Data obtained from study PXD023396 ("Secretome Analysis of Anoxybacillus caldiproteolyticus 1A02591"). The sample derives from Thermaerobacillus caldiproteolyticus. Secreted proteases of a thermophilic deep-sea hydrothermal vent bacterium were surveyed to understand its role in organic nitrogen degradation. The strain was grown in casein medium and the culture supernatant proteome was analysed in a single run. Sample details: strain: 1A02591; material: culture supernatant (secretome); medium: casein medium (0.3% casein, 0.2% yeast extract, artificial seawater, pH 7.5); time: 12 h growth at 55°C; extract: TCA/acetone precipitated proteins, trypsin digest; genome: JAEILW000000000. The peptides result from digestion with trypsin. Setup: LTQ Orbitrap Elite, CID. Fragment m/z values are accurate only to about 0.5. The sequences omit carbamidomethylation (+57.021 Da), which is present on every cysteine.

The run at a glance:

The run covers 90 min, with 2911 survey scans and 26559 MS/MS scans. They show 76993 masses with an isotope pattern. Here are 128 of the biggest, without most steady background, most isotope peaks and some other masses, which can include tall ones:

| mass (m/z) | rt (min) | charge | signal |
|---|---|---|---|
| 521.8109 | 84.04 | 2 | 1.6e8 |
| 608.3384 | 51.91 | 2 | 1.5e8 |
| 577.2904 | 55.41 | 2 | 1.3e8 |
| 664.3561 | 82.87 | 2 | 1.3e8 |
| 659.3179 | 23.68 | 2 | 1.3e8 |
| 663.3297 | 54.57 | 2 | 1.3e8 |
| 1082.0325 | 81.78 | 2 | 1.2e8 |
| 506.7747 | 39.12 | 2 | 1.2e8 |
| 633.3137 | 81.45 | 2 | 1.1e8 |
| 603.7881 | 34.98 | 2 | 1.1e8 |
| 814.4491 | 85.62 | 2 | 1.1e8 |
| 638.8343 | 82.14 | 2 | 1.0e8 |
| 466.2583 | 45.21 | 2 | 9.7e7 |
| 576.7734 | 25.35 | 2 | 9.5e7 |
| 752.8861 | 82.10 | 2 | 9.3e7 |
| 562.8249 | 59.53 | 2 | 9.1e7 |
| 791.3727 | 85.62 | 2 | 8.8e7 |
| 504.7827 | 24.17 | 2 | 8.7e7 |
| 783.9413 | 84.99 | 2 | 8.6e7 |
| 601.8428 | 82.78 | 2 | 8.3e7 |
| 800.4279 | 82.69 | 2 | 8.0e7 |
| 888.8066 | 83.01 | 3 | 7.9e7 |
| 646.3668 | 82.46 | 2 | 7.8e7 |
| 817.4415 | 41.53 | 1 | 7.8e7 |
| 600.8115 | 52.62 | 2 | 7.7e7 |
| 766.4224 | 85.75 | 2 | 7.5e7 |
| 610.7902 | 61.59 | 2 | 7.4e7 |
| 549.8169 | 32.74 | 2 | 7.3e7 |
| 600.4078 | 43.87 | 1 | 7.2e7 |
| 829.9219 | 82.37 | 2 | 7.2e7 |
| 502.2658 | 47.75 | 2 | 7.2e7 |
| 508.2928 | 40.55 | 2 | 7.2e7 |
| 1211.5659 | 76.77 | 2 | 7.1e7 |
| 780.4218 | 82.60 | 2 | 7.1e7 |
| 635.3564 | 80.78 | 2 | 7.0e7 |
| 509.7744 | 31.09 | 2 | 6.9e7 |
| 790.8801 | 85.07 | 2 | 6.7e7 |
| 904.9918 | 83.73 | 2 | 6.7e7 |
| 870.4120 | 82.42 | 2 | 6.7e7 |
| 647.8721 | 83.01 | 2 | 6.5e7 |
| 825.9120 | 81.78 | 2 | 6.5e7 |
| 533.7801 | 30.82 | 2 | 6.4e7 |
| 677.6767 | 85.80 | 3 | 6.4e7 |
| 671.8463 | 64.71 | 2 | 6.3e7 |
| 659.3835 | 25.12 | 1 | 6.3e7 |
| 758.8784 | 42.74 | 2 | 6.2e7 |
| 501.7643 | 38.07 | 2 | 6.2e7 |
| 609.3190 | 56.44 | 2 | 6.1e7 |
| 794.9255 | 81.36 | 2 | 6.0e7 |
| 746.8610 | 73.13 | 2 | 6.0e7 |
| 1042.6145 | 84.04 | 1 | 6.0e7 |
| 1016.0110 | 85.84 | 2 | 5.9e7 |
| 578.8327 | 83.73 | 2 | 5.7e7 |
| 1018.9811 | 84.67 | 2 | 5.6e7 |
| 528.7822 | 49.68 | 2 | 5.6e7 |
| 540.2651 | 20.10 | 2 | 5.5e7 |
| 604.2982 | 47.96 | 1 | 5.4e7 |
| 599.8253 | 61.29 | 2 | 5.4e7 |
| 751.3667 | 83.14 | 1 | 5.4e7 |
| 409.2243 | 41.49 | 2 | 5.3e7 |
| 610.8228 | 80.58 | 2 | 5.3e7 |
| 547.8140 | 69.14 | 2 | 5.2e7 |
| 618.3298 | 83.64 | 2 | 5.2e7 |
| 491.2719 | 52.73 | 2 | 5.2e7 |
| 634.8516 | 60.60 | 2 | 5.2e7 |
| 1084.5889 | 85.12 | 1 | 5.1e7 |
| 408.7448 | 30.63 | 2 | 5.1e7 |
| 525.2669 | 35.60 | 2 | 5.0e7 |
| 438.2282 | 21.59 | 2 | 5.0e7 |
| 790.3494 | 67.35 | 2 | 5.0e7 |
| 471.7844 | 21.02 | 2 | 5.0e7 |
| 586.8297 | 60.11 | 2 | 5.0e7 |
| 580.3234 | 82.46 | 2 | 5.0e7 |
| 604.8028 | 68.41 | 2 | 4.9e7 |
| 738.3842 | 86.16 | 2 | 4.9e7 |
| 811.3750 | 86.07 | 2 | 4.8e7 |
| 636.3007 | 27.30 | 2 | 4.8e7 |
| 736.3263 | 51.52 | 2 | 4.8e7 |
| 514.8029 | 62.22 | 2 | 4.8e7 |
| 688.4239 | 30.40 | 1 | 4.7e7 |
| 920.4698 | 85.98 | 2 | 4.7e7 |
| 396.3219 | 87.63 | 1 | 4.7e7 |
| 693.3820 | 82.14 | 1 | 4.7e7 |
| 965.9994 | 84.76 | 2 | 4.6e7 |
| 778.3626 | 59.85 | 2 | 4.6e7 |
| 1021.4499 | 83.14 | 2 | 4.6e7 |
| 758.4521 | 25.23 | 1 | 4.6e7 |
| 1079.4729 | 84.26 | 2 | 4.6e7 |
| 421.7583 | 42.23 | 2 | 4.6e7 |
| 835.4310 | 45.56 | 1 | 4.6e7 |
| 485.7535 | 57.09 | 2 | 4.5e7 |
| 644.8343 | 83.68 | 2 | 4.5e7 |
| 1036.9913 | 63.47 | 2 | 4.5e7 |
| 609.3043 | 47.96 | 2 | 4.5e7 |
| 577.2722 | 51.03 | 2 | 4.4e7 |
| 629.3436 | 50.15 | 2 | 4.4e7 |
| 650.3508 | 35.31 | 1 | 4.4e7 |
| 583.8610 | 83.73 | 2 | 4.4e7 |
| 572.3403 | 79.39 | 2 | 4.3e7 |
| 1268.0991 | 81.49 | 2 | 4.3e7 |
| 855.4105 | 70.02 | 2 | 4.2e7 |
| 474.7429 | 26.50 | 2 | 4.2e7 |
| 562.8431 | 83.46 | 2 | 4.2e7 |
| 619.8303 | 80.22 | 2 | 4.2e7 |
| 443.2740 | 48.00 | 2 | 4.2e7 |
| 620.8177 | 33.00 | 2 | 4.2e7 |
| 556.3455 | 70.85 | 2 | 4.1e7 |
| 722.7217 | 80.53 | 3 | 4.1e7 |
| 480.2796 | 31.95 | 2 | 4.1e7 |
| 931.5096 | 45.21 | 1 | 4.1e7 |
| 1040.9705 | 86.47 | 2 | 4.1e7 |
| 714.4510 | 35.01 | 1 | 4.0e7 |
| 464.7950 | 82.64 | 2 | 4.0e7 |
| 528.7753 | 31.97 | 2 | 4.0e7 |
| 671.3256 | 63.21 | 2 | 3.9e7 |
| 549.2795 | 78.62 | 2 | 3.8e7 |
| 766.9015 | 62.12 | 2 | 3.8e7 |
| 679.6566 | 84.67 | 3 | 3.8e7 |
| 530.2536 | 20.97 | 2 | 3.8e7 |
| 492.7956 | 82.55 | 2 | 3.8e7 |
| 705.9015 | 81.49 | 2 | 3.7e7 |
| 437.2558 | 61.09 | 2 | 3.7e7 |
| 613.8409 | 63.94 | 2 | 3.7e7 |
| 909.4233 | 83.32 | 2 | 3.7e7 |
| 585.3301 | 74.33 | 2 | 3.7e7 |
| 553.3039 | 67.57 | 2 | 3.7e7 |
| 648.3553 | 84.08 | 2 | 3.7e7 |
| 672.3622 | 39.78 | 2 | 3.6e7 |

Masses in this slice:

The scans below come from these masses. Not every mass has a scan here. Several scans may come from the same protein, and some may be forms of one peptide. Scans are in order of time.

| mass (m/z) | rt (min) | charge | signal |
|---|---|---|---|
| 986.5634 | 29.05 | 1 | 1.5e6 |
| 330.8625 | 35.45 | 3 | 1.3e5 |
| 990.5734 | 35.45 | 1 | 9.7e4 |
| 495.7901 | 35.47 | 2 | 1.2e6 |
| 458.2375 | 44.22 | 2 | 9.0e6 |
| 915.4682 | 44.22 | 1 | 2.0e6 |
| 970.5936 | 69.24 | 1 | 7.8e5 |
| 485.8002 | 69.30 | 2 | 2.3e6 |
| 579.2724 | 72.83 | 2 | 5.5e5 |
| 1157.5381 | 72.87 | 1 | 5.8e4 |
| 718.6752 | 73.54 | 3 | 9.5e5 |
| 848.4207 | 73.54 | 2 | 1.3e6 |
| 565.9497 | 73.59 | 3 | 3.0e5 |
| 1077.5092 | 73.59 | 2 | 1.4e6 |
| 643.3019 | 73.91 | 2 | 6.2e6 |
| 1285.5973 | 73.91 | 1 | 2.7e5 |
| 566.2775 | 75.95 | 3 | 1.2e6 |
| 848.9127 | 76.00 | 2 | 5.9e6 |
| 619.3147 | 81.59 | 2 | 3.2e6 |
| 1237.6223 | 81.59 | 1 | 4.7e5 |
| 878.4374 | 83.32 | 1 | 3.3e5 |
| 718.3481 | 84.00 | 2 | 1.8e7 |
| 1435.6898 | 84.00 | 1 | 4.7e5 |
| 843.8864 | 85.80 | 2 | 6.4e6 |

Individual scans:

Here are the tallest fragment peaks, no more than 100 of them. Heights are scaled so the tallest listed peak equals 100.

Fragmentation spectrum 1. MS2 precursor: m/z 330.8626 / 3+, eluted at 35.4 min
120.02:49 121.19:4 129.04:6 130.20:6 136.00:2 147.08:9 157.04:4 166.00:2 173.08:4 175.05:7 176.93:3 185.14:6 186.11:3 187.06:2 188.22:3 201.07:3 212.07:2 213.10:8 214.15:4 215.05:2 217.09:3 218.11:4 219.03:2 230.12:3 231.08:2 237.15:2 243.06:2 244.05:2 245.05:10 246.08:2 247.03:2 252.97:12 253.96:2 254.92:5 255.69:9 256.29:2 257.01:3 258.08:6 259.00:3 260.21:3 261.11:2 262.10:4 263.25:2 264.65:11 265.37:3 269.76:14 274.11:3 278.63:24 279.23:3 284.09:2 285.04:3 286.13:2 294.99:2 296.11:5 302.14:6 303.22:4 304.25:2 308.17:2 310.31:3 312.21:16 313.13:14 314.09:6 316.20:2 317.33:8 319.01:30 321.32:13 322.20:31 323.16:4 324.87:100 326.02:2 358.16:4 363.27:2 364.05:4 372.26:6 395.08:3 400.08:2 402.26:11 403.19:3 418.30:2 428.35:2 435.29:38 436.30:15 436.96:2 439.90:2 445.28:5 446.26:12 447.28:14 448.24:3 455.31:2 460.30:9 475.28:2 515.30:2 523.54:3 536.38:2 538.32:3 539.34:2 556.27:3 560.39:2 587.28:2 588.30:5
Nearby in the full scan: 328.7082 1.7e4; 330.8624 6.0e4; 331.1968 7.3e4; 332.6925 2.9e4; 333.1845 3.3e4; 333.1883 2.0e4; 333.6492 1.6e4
Leading candidate: TKQPTIFR 0.99
Source protein: Isoleucine--tRNA ligase (ileS, A0A7V9Z528, Thermaerobacillus caldiproteolyticus)
Annotation: y1 +R (175.05) | y2 +F (322.20) | y3 +I (435.29) | y4 +T (536.38) | y5²⁺ +P (317.33) | b2 +TK (230.12) | b3 +Q (358.16) | b5 +PT (556.27) | b5²⁺ (278.63) | b2-NH3 (213.10) | b5-H2O²⁺ (269.76) | precursor-H2O³⁺ (324.87) | imm F (120.02) | y3 iso1 (436.30)

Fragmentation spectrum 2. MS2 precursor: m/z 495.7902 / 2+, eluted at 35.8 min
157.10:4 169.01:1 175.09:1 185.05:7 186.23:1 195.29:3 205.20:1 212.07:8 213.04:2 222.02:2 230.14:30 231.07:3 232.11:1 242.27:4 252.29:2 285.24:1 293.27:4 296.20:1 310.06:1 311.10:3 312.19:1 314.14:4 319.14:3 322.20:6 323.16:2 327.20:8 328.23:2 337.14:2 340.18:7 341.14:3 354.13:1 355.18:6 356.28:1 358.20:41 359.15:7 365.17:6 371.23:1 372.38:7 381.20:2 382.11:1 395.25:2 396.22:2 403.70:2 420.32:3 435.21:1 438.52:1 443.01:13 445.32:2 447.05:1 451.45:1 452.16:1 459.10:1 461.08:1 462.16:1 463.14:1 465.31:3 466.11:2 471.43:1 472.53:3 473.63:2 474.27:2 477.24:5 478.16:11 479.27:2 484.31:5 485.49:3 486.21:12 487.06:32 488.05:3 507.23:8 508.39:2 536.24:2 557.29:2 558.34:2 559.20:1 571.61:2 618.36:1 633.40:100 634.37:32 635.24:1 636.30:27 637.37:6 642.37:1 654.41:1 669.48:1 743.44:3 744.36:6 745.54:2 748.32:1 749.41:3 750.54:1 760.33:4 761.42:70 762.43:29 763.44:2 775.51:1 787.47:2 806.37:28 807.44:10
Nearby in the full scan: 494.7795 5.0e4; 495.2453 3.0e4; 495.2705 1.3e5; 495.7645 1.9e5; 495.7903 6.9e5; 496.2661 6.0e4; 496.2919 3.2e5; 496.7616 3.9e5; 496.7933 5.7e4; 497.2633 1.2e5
Same neutral mass as scan 1, in a different charge state and at about the same time. Shared peaks include scan 1's b2, b3 and y2.
Leading candidate: TKQPTIFR 0.99
Source protein: Isoleucine--tRNA ligase (ileS, A0A7V9Z528, Thermaerobacillus caldiproteolyticus)
Annotation: y2 +FR (322.20) | y5 +PTI (633.40) | y6 +Q (761.42) | y6²⁺ (381.20) | y7²⁺ +K (445.32) | b2 +TK (230.14) | b3 +Q (358.20) | y1-H2O (157.10) | y6-H2O (743.44) | y6-NH3 (744.36) | b2-H2O (212.07) | b3-H2O (340.18) | precursor-H2O²⁺ (487.06) | b3 iso1 (359.15) | y5 iso1 (634.37) | y6-NH3 iso1 (745.54) | y6 iso1 (762.43)

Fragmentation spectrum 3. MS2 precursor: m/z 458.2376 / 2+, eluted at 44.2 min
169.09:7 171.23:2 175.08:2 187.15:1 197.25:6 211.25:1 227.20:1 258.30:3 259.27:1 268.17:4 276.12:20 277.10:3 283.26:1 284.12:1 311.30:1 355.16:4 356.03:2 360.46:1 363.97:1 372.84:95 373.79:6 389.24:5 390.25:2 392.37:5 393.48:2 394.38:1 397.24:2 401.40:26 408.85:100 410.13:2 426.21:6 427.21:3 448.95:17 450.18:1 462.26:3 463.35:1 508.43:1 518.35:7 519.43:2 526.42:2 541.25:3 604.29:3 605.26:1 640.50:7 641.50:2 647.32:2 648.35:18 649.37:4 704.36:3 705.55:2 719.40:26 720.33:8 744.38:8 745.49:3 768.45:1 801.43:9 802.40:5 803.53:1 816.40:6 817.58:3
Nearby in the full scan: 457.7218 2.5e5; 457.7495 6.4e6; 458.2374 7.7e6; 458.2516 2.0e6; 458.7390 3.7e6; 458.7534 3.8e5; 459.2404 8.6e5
Leading candidate: VPAWGETR 0.99
Source protein: Isoleucine--tRNA ligase (ileS, A0A7V9Z528, Thermaerobacillus caldiproteolyticus)
Annotation: y1 +R (175.08) | y2 +T (276.12) | y4 +GE (462.26) | y5 +W (648.35) | y6 +A (719.40) | y7 +P (816.40) | y7²⁺ (408.85) | b2 +VP (197.25) | b3 +A (268.17) | a2 (169.09) | precursor-H2O²⁺ (448.95) | y4 iso1 (463.35) | y5 iso1 (649.37) | y6 iso1 (720.33) | y7 iso1 (817.58)

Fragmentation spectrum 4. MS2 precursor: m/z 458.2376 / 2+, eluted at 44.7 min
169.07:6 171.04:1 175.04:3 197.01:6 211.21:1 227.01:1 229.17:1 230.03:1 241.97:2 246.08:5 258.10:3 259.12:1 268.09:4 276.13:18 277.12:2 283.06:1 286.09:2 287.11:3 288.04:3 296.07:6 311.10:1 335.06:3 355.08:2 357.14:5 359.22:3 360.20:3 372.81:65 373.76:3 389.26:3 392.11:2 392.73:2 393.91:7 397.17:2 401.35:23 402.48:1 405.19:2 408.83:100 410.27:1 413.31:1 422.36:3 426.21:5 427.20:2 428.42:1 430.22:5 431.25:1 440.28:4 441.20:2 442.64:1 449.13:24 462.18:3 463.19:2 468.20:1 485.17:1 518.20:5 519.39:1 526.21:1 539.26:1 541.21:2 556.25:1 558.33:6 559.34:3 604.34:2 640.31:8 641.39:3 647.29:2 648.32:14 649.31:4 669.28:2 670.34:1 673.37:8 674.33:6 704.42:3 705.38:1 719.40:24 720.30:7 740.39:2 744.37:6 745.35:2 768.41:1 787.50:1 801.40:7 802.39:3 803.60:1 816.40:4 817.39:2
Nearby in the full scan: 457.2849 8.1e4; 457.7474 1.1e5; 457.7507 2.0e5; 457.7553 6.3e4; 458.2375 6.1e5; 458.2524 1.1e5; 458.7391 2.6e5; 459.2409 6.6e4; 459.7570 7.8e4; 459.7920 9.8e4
Same precursor as scan 3. The peaks in common include that scan's b3, y1, y2, y4, y5, y6, y7 and y7²⁺.
Leading candidate: VPAWGETR 0.99
Source protein: Isoleucine--tRNA ligase (ileS, A0A7V9Z528, Thermaerobacillus caldiproteolyticus)
Annotation: y1 +R (175.04) | y2 +T (276.13) | y4 +GE (462.18) | y5 +W (648.32) | y6 +A (719.40) | y7 +P (816.40) | y7²⁺ (408.83) | b3 +VPA (268.09) | b6 +WGE (640.31) | a2 (169.07) | a4 (426.21) | precursor-H2O²⁺ (449.13) | b6 iso1 (641.39) | y5 iso1 (649.31) | y6 iso1 (720.30) | y7 iso1 (817.39)

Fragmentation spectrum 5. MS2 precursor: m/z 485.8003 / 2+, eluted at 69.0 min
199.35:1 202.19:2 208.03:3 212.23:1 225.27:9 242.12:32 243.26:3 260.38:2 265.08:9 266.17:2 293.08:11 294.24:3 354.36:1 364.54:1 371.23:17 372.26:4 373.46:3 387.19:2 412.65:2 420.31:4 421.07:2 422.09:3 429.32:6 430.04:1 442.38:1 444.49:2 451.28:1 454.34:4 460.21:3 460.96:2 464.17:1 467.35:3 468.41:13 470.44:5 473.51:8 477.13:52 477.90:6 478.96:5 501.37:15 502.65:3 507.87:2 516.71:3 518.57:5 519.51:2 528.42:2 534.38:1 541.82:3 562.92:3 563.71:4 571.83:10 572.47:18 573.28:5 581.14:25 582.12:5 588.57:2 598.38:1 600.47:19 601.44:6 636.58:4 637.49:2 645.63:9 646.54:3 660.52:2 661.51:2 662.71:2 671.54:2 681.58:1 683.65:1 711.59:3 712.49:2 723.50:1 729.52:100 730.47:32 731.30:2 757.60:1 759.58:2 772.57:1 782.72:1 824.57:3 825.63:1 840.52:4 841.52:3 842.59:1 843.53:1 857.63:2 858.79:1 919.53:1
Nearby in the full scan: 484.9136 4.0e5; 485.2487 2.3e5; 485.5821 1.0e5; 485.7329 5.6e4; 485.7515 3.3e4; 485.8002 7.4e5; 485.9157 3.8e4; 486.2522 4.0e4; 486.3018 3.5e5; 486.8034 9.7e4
Leading candidate: LQEVGALLK 0.99
Source protein: Isoleucine--tRNA ligase (ileS, A0A7V9Z528, Thermaerobacillus caldiproteolyticus)
Annotation: y5 (501.37) | y6 +V (600.47) | y7 +E (729.52) | y8 +Q (857.63) | y8²⁺ (429.32) | b2 +LQ (242.12) | b3 +E (371.23) | b4 +V (470.44) | b8 (824.57) | y8-NH3 (840.52) | b2-NH3 (225.27) | precursor-H2O²⁺ (477.13) | b3 iso1 (372.26) | y6 iso1 (601.44) | y7 iso1 (730.47) | b8 iso1 (825.63) | y8 iso1 (858.79)

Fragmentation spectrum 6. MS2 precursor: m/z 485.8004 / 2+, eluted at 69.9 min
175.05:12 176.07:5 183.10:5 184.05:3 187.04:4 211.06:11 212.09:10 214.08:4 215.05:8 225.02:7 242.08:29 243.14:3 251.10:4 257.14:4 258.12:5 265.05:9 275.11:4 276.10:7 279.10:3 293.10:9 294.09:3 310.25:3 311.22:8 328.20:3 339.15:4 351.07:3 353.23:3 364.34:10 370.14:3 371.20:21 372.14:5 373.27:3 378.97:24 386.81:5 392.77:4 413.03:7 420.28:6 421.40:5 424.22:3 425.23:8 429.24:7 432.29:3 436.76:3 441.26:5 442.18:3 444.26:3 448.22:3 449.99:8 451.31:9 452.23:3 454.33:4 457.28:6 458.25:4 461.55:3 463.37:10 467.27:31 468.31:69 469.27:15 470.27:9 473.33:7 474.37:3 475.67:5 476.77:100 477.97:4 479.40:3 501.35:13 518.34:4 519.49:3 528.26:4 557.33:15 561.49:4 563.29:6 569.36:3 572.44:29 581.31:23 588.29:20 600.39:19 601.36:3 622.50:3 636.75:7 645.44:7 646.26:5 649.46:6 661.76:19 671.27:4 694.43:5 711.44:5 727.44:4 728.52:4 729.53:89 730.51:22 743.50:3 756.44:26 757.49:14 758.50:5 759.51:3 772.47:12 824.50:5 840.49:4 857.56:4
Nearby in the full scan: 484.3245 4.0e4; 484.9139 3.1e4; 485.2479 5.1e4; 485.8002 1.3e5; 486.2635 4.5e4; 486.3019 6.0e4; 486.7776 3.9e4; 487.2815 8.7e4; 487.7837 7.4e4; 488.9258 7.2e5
Same precursor as scan 5. Recurring here: that scan's b2, b3, b8, y5, y6, y7 and y8.
Leading candidate: LQEVGALLK 0.99
Source protein: Isoleucine--tRNA ligase (ileS, A0A7V9Z528, Thermaerobacillus caldiproteolyticus)
Annotation: y4 (444.26) | y5 +G (501.35) | y6 +V (600.39) | y7 +E (729.53) | y8 +Q (857.56) | b2 +LQ (242.08) | b3 +E (371.20) | b8 (824.50) | y8-NH3 (840.49) | b3-H2O (353.23) | b6-NH3 (581.31) | b7-NH3 (694.43) | precursor-H2O²⁺ (476.77) | b3 iso1 (372.14) | y6 iso1 (601.36) | y7 iso1 (730.51)

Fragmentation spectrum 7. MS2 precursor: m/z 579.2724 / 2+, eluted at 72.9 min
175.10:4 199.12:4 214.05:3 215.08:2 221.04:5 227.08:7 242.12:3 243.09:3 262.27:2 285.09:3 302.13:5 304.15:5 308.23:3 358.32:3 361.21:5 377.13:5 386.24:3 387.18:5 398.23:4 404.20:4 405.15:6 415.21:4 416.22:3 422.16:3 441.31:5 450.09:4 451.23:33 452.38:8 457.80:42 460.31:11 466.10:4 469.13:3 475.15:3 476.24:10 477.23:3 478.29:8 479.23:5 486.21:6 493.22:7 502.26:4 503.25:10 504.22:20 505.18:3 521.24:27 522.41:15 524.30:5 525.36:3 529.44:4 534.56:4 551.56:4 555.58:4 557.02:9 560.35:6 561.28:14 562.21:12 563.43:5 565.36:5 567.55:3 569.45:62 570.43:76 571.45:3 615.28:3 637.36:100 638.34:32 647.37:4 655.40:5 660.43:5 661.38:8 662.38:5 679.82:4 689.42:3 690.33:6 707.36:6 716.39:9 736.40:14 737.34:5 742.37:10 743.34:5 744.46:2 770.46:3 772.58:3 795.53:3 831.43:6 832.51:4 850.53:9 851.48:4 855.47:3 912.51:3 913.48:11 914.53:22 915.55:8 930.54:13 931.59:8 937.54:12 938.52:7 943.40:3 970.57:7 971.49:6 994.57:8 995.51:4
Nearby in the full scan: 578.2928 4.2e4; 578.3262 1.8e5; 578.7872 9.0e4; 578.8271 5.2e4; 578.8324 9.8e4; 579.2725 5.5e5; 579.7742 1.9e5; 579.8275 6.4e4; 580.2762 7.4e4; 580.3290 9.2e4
Leading candidate: YGSNVWFER 0.99
Source protein: Isoleucine--tRNA ligase (ileS, A0A7V9Z528, Thermaerobacillus caldiproteolyticus)
Annotation: y1 +R (175.10) | y2 +E (304.15) | y3 +F (451.23) | y4 +W (637.36) | y5 +V (736.40) | y6 +N (850.53) | y7 +S (937.54) | y8 +G (994.57) | b2 +YG (221.04) | b3 +S (308.23) | b4 +N (422.16) | b5 +V (521.24) | b6 +W (707.36) | y7-H2O²⁺ (460.31) | b4-H2O (404.20) | b4-NH3 (405.15) | b5-H2O (503.25) | b5-NH3 (504.22) | b6-H2O (689.42) | b6-NH3 (690.33) | precursor-H2O²⁺ (570.43) | y3 iso1 (452.38) | b5-NH3 iso1 (505.18) | y4 iso1 (638.34) | y5 iso1 (737.34) | y6 iso1 (851.48) | y7 iso1 (938.52) | y8 iso1 (995.51)

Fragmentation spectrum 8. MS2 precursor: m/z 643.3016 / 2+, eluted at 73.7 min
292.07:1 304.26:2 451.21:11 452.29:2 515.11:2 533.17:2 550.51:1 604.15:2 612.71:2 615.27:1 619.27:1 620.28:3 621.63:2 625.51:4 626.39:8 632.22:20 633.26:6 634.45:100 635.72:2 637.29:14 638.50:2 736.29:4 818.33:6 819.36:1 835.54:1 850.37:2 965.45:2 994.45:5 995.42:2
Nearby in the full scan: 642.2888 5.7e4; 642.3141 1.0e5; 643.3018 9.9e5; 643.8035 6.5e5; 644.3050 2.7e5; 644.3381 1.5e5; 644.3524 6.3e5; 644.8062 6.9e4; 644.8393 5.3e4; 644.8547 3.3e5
Compared with scan 7, this peptide measures about 128.06 Da heavier. Shared peaks include that scan's y2, y3, y4, y5, y6 and y8.
Leading candidate: QYGSNVWFER 0.99
Source protein: Isoleucine--tRNA ligase (ileS, A0A7V9Z528, Thermaerobacillus caldiproteolyticus)
Annotation: y2 +ER (304.26) | y3 +F (451.21) | y4 +W (637.29) | y5 +V (736.29) | y6 +N (850.37) | y8 +GS (994.45) | b2 +QY (292.07) | y4-NH3 (620.28) | b5-NH3 (533.17) | b6-NH3 (632.22) | b7-NH3 (818.33) | precursor-H2O²⁺ (634.45) | y3 iso1 (452.29) | b6-NH3 iso1 (633.26) | b7-NH3 iso1 (819.36) | y8 iso1 (995.42)

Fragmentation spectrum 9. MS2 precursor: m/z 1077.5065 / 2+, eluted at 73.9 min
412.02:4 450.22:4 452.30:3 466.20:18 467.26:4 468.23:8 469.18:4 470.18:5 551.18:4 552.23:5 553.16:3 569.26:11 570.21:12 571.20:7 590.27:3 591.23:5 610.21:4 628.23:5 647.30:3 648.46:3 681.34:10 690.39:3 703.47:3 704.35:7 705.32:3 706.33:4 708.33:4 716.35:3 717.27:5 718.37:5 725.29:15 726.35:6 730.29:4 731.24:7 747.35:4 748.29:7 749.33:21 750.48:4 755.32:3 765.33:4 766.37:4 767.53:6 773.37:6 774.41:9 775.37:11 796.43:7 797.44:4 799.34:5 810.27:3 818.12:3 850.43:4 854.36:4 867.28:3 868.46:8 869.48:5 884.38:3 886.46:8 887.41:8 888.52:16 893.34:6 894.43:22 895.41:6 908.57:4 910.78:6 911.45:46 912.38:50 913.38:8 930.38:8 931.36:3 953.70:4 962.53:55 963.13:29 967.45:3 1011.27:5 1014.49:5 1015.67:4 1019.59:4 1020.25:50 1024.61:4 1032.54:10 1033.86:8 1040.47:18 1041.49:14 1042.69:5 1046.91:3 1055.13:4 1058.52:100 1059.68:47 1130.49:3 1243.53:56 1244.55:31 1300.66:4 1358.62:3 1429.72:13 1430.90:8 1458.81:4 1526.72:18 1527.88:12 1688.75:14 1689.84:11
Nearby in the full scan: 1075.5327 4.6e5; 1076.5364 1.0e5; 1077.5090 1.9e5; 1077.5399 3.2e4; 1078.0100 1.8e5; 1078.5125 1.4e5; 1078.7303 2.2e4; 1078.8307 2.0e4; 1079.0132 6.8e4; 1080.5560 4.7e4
Leading candidate: DDLQRPADLYLEGSDQYR 0.99
Source protein: Isoleucine--tRNA ligase (ileS, A0A7V9Z528, Thermaerobacillus caldiproteolyticus)
Annotation: y3 +QYR (466.20) | y7 (854.36) | y8 +L (967.45) | y9 +Y (1130.49) | y10 +L (1243.53) | y11 +D (1358.62) | y13 +PA (1526.72) | y16²⁺ +LQR (962.53) | y17²⁺ +D (1020.25) | b5 (628.23) | b7 +PA (796.43) | b8 +D (911.45) | b9 +L (1024.61) | b11 +YL (1300.66) | b15 (1688.75) | b5-H2O (610.21) | b8-H2O (893.34) | b8-NH3 (894.43) | y6 or b6 (725.29) | b12 or y12 (1429.72) | y3 iso1 (467.26) | b7 iso1 (797.44) | b8-NH3 iso1 (895.41) | y10 iso1 (1244.55) | y13 iso1 (1527.88) | b15 iso1 (1689.84)

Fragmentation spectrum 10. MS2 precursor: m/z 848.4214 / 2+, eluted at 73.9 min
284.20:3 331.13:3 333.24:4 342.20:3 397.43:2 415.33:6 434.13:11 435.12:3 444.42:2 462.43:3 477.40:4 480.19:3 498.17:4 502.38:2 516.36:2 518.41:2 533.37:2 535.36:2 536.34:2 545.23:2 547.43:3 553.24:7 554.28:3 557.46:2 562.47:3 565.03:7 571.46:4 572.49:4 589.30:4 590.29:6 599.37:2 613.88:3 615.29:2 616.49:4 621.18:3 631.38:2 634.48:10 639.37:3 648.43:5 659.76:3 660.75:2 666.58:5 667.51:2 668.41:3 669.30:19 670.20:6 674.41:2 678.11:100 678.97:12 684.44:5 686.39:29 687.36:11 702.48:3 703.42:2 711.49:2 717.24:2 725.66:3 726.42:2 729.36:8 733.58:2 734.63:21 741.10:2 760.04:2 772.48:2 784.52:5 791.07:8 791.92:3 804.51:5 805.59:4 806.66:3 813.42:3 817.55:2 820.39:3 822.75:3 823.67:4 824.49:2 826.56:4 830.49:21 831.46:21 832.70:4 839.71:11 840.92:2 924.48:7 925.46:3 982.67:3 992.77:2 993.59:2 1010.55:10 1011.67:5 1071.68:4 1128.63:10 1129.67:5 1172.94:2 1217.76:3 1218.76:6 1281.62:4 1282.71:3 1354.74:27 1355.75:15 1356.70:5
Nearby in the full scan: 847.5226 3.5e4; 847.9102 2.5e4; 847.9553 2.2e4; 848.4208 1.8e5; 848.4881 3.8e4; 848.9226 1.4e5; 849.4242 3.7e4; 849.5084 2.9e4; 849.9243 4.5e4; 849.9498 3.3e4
Leading candidate: DLLPEGFTHPSSPNGK 0.99
Source protein: Isoleucine--tRNA ligase (ileS, A0A7V9Z528, Thermaerobacillus caldiproteolyticus)
Annotation: y4 (415.33) | y5 +S (502.38) | y6 +S (589.30) | y7 +P (686.39) | y9 +TH (924.48) | y10 +F (1071.68) | y11 +G (1128.63) | y13 +PE (1354.74) | y13²⁺ (678.11) | y14²⁺ +L (734.63) | b3 +DLL (342.20) | b7 (772.48) | b9 +TH (1010.55) | b12 +PSS (1281.62) | y7-H2O (668.41) | precursor-H2O²⁺ (839.71) | y7 iso1 (687.36) | y9 iso1 (925.46) | b9 iso1 (1011.67) | y11 iso1 (1129.67) | b12 iso1 (1282.71) | y13 iso1 (1355.75)

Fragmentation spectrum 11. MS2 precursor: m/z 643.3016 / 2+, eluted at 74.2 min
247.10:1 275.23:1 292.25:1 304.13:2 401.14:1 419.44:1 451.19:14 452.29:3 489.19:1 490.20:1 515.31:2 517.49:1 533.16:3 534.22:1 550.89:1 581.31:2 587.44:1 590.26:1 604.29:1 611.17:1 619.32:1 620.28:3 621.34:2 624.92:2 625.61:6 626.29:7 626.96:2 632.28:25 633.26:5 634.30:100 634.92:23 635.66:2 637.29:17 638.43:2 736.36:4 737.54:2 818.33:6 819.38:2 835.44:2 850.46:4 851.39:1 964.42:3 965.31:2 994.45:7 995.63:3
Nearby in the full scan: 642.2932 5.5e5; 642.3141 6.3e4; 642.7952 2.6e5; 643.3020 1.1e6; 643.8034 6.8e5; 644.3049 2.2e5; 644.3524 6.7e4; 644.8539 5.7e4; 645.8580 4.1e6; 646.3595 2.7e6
The same precursor as scan 8. Recurring here: that scan's y2, y3, y4, y5, y6 and y8.
Leading candidate: QYGSNVWFER 0.99
Source protein: Isoleucine--tRNA ligase (ileS, A0A7V9Z528, Thermaerobacillus caldiproteolyticus)
Annotation: y2 +ER (304.13) | y3 +F (451.19) | y4 +W (637.29) | y5 +V (736.36) | y6 +N (850.46) | y8 +GS (994.45) | y4-NH3 (620.28) | b5-NH3 (533.16) | b6-NH3 (632.28) | b7-NH3 (818.33) | b8-H2O (964.42) | precursor-H2O²⁺ (634.30) | y3 iso1 (452.29) | b5-NH3 iso1 (534.22) | b6-NH3 iso1 (633.26) | y4 iso1 (638.43) | y5 iso1 (737.54) | b7-NH3 iso1 (819.38) | y6 iso1 (851.39) | y8 iso1 (995.63)

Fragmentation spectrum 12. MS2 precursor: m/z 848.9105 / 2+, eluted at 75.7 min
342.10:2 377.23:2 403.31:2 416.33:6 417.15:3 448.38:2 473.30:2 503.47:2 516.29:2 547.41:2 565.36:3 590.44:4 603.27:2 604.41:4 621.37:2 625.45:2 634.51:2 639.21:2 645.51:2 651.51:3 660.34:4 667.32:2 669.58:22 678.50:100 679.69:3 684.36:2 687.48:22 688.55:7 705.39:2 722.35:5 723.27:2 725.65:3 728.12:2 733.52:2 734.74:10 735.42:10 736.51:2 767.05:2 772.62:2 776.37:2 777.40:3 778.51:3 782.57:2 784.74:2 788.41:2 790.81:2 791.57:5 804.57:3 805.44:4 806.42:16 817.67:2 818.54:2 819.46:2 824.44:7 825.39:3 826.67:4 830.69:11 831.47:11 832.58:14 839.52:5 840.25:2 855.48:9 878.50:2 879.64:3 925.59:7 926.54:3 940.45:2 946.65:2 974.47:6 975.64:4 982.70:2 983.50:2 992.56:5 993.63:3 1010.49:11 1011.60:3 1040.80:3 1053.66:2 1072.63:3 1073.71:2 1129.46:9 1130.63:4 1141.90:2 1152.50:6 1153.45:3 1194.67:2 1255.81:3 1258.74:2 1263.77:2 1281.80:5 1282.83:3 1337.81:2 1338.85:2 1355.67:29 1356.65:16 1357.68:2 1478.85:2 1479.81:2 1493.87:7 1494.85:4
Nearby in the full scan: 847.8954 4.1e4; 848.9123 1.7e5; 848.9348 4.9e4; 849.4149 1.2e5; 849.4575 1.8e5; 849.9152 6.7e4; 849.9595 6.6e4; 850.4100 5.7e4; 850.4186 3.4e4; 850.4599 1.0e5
Compared with scan 10, the neutral mass is about 0.98 Da heavier. Recurring here: that scan's b9, b12, y13²⁺ and y14²⁺.
Leading candidate: DLLPEGFTHPSSPN[+0.9840]GK 0.95
Source protein: Isoleucine--tRNA ligase (ileS, A0A7V9Z528, Thermaerobacillus caldiproteolyticus)
Annotation: y4 (416.33) | y6 +SS (590.44) | y7 +P (687.48) | y8 +H (824.44) | y9 +T (925.59) | y10 +F (1072.63) | y11 +G (1129.46) | y12 +E (1258.74) | y13 +P (1355.67) | y13²⁺ (678.50) | y14²⁺ +L (734.74) | y15²⁺ +L (791.57) | b6 (625.45) | b9 +FTH (1010.49) | b12 +PSS (1281.80) | b14 +PN[+0.9840] (1493.87) | y8-H2O (806.42) | b8-H2O (855.48) | b9-H2O (992.56) | y13-H2O²⁺ or y7-H2O (669.58) | y7 iso1 (688.55) | y8 iso1 (825.39) | y9 iso1 (926.54) | b9-H2O iso1 (993.63) | b9 iso1 (1011.60) | y10 iso1 (1073.71) | y11 iso1 (1130.63) | b12 iso1 (1282.83) | y13 iso1 (1356.65) | b14 iso1 (1494.85)

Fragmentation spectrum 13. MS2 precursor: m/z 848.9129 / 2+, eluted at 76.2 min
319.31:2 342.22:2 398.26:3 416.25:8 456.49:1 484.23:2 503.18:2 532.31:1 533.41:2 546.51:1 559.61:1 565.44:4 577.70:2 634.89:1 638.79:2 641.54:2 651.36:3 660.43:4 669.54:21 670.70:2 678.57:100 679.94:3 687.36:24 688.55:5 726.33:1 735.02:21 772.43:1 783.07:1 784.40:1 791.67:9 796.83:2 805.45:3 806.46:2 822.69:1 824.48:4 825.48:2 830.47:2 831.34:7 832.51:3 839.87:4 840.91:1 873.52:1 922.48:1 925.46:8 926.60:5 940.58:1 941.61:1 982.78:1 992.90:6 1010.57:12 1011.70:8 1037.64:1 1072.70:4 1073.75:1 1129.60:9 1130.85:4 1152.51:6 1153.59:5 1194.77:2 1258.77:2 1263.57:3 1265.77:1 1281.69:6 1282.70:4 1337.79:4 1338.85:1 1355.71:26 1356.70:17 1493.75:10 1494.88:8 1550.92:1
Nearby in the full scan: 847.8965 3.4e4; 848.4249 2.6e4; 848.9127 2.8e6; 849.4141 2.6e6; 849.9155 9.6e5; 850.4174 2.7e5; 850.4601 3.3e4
The same precursor as scan 12 and at about the same time. The peaks in common include that scan's y8, y9, y10, y11, y13, y13²⁺, y14²⁺ and y15²⁺.
Leading candidate: DLLPEGFTHPSSPN[+0.9840]GK 0.98
Source protein: Isoleucine--tRNA ligase (ileS, A0A7V9Z528, Thermaerobacillus caldiproteolyticus)
Annotation: y4 (416.25) | y7 +PSS (687.36) | y8 +H (824.48) | y9 +T (925.46) | y10 +F (1072.70) | y11 +G (1129.60) | y11²⁺ (565.44) | y13 +PE (1355.71) | y13²⁺ (678.57) | y14²⁺ +L (735.02) | y15²⁺ +L (791.67) | b8 (873.52) | b9 +H (1010.57) | b11 +PS (1194.77) | b12 +S (1281.69) | b14 +PN[+0.9840] (1493.75) | y4-H2O (398.26) | y13-H2O (1337.79) | y13-H2O²⁺ (669.54) | b12-H2O (1263.57) | y7 iso1 (688.55) | y8 iso1 (825.48) | y9 iso1 (926.60) | b9 iso1 (1011.70) | y10 iso1 (1073.75) | b12 iso1 (1282.70) | y13-H2O iso1 (1338.85) | y13 iso1 (1356.70) | b14 iso1 (1494.88)

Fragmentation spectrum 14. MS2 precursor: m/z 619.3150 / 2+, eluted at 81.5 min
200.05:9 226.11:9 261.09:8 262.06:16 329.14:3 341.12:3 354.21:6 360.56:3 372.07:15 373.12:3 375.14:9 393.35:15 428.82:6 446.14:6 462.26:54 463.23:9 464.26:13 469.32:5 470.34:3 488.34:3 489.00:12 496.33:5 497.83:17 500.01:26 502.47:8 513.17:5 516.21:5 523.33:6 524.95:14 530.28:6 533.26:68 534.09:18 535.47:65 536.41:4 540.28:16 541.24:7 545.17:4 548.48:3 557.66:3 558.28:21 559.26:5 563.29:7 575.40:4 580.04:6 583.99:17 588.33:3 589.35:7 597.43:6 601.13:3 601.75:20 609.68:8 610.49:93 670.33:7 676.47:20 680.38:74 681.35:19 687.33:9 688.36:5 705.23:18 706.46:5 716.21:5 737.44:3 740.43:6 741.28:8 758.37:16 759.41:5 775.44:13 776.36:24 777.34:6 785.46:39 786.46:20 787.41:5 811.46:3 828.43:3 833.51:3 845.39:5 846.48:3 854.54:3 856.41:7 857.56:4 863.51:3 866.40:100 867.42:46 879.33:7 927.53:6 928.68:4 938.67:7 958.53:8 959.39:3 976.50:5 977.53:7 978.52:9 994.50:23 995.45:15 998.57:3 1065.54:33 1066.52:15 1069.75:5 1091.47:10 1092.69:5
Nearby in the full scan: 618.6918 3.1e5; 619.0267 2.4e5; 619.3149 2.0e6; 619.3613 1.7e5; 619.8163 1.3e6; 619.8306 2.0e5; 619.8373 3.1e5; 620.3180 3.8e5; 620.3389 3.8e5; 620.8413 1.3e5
Leading candidate: ATAQWFASIDK 0.99
Source protein: Isoleucine--tRNA ligase (ileS, A0A7V9Z528, Thermaerobacillus caldiproteolyticus)
Annotation: y2 +DK (262.06) | y3 +I (375.14) | y4 +S (462.26) | y5 +A (533.26) | y6 +F (680.38) | y7 +W (866.40) | y8 +Q (994.50) | y8²⁺ (497.83) | y9 +A (1065.54) | y10²⁺ +T (583.99) | b4 (372.07) | b5 +W (558.28) | b6 +F (705.23) | b7 +A (776.36) | b8 +S (863.51) | b10 +ID (1091.47) | y8-NH3 (977.53) | b3-H2O (226.11) | b4-H2O (354.21) | b5-H2O (540.28) | b6-H2O (687.33) | b7-H2O (758.37) | b8-H2O (845.39) | b9-H2O (958.53) | a5 (530.28) | precursor-H2O²⁺ (610.49) | b4 iso1 (373.12) | y4 iso1 (463.23) | y5 iso1 (534.09) | b5 iso1 (559.26) | y6 iso1 (681.35) | b7 iso1 (777.34) | y7 iso1 (867.42) | y8 iso1 (995.45) | y9 iso1 (1066.52)

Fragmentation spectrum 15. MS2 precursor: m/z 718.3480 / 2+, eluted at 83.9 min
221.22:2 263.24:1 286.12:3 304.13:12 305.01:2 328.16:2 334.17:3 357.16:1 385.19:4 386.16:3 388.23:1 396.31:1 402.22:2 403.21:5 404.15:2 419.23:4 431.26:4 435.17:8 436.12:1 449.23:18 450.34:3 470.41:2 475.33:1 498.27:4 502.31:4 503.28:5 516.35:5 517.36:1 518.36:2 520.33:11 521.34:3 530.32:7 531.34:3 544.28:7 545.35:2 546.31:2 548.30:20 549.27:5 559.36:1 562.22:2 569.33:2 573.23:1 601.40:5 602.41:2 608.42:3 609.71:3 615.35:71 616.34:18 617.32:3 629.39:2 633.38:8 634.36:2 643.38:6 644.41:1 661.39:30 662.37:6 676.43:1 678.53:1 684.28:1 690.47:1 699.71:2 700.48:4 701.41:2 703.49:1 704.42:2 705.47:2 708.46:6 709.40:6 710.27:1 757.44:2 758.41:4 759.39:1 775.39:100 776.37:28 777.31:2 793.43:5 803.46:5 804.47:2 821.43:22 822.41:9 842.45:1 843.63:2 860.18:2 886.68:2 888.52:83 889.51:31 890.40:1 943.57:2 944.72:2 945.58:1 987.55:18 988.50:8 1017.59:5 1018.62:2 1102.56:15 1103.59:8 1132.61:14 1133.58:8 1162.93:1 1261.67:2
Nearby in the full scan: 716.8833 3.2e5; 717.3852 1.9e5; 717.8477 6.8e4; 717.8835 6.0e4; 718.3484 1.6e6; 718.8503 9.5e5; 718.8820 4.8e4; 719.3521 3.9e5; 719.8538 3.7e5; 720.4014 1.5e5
Leading candidate: YGLDVLCPVDER 0.99
Source protein: Isoleucine--tRNA ligase (ileS, A0A7V9Z528, Thermaerobacillus caldiproteolyticus)
Annotation: y2 +ER (304.13) | y3 +D (419.23) | y5 +PV (615.35) | y6 +C (775.39) | y7 +L (888.52) | y8 +V (987.55) | y9 +D (1102.56) | y10²⁺ +L (608.42) | b3 +YGL (334.17) | b4 +D (449.23) | b5 +V (548.30) | b6 +L (661.39) | b7 +C (821.43) | b9 +PV (1017.59) | b10 +D (1132.61) | y2-H2O (286.12) | y3-NH3 (402.22) | y6-H2O (757.44) | y6-NH3 (758.41) | b4-H2O (431.26) | b5-H2O (530.32) | b6-H2O (643.38) | b7-H2O (803.46) | a5 (520.33) | a6 (633.38) | a7 (793.43) | precursor-H2O²⁺ (709.40) | b4 iso1 (450.34) | b5 iso1 (549.27) | y5 iso1 (616.34) | b6-H2O iso1 (644.41) | b6 iso1 (662.37) | y6-NH3 iso1 (759.39) | y6 iso1 (776.37) | b7-H2O iso1 (804.47) | b7 iso1 (822.41) | y7 iso1 (889.51) | y8 iso1 (988.50) | b9 iso1 (1018.62) | y9 iso1 (1103.59) | b10 iso1 (1133.58)

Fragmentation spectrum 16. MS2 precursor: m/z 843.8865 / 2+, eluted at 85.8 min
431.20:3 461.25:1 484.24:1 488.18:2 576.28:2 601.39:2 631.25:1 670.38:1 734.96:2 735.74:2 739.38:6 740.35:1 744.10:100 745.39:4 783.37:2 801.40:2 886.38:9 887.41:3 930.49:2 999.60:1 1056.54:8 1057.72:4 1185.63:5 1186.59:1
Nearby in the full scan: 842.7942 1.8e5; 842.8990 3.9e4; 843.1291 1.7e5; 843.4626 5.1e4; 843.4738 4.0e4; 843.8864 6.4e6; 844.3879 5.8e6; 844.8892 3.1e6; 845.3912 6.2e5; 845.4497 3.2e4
Leading candidate: EAPGFEGLFYDEANK 0.99
Source protein: Isoleucine--tRNA ligase (ileS, A0A7V9Z528, Thermaerobacillus caldiproteolyticus)
Annotation: y4 (461.25) | y5 +D (576.28) | y6 +Y (739.38) | y7 +F (886.38) | y9 +GL (1056.54) | y10 +E (1185.63) | y13²⁺ +PGF (744.10) | b6 (631.25) | b8 +GL (801.40) | b5-H2O (484.24) | b8-H2O (783.37) | b9-H2O (930.49) | y6 iso1 (740.35) | y7 iso1 (887.41) | y9 iso1 (1057.72) | y10 iso1 (1186.59)

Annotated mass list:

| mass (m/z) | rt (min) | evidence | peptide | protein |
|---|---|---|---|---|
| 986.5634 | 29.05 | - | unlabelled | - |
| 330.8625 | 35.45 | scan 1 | TKQPTIFR | ileS |
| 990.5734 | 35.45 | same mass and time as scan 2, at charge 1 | TKQPTIFR | ileS |
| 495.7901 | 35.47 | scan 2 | TKQPTIFR | ileS |
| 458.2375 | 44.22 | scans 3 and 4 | VPAWGETR | ileS |
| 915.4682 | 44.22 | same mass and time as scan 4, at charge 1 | VPAWGETR | ileS |
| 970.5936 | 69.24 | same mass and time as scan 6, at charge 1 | LQEVGALLK | ileS |
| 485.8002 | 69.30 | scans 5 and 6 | LQEVGALLK | ileS |
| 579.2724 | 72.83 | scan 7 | YGSNVWFER | ileS |
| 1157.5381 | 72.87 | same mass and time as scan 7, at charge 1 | YGSNVWFER | ileS |
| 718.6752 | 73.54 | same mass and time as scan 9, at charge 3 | DDLQRPADLYLEGSDQYR | ileS |
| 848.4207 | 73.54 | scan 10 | DLLPEGFTHPSSPNGK | ileS |
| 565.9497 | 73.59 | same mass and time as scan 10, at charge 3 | DLLPEGFTHPSSPNGK | ileS |
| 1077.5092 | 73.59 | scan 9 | DDLQRPADLYLEGSDQYR | ileS |
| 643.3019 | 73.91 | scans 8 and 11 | QYGSNVWFER | ileS |
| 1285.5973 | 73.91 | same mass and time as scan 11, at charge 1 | QYGSNVWFER | ileS |
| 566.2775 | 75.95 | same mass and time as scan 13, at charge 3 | DLLPEGFTHPSSPN[+0.9840]GK | ileS |
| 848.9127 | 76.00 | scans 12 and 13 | DLLPEGFTHPSSPN[+0.9840]GK | ileS |
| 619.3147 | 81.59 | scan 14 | ATAQWFASIDK | ileS |
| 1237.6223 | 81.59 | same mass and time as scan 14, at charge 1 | ATAQWFASIDK | ileS |
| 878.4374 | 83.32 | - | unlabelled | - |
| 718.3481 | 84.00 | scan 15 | YGLDVLCPVDER | ileS |
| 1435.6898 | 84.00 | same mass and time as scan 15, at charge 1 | YGLDVLCPVDER | ileS |
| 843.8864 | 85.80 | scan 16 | EAPGFEGLFYDEANK | ileS |

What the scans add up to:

- Scans 1, 2, 3, 4, 5, 6, 7, 8, 9, 10, 11, 12, 13, 14, 15 and 16: 10 peptides of Isoleucine--tRNA ligase (ileS, A0A7V9Z528, Thermaerobacillus caldiproteolyticus). These scans cover residues 340-351, 357-371, 377-385, 399-417, 432-439, 488-497, 501-516 and 542-559 of its 924 residues.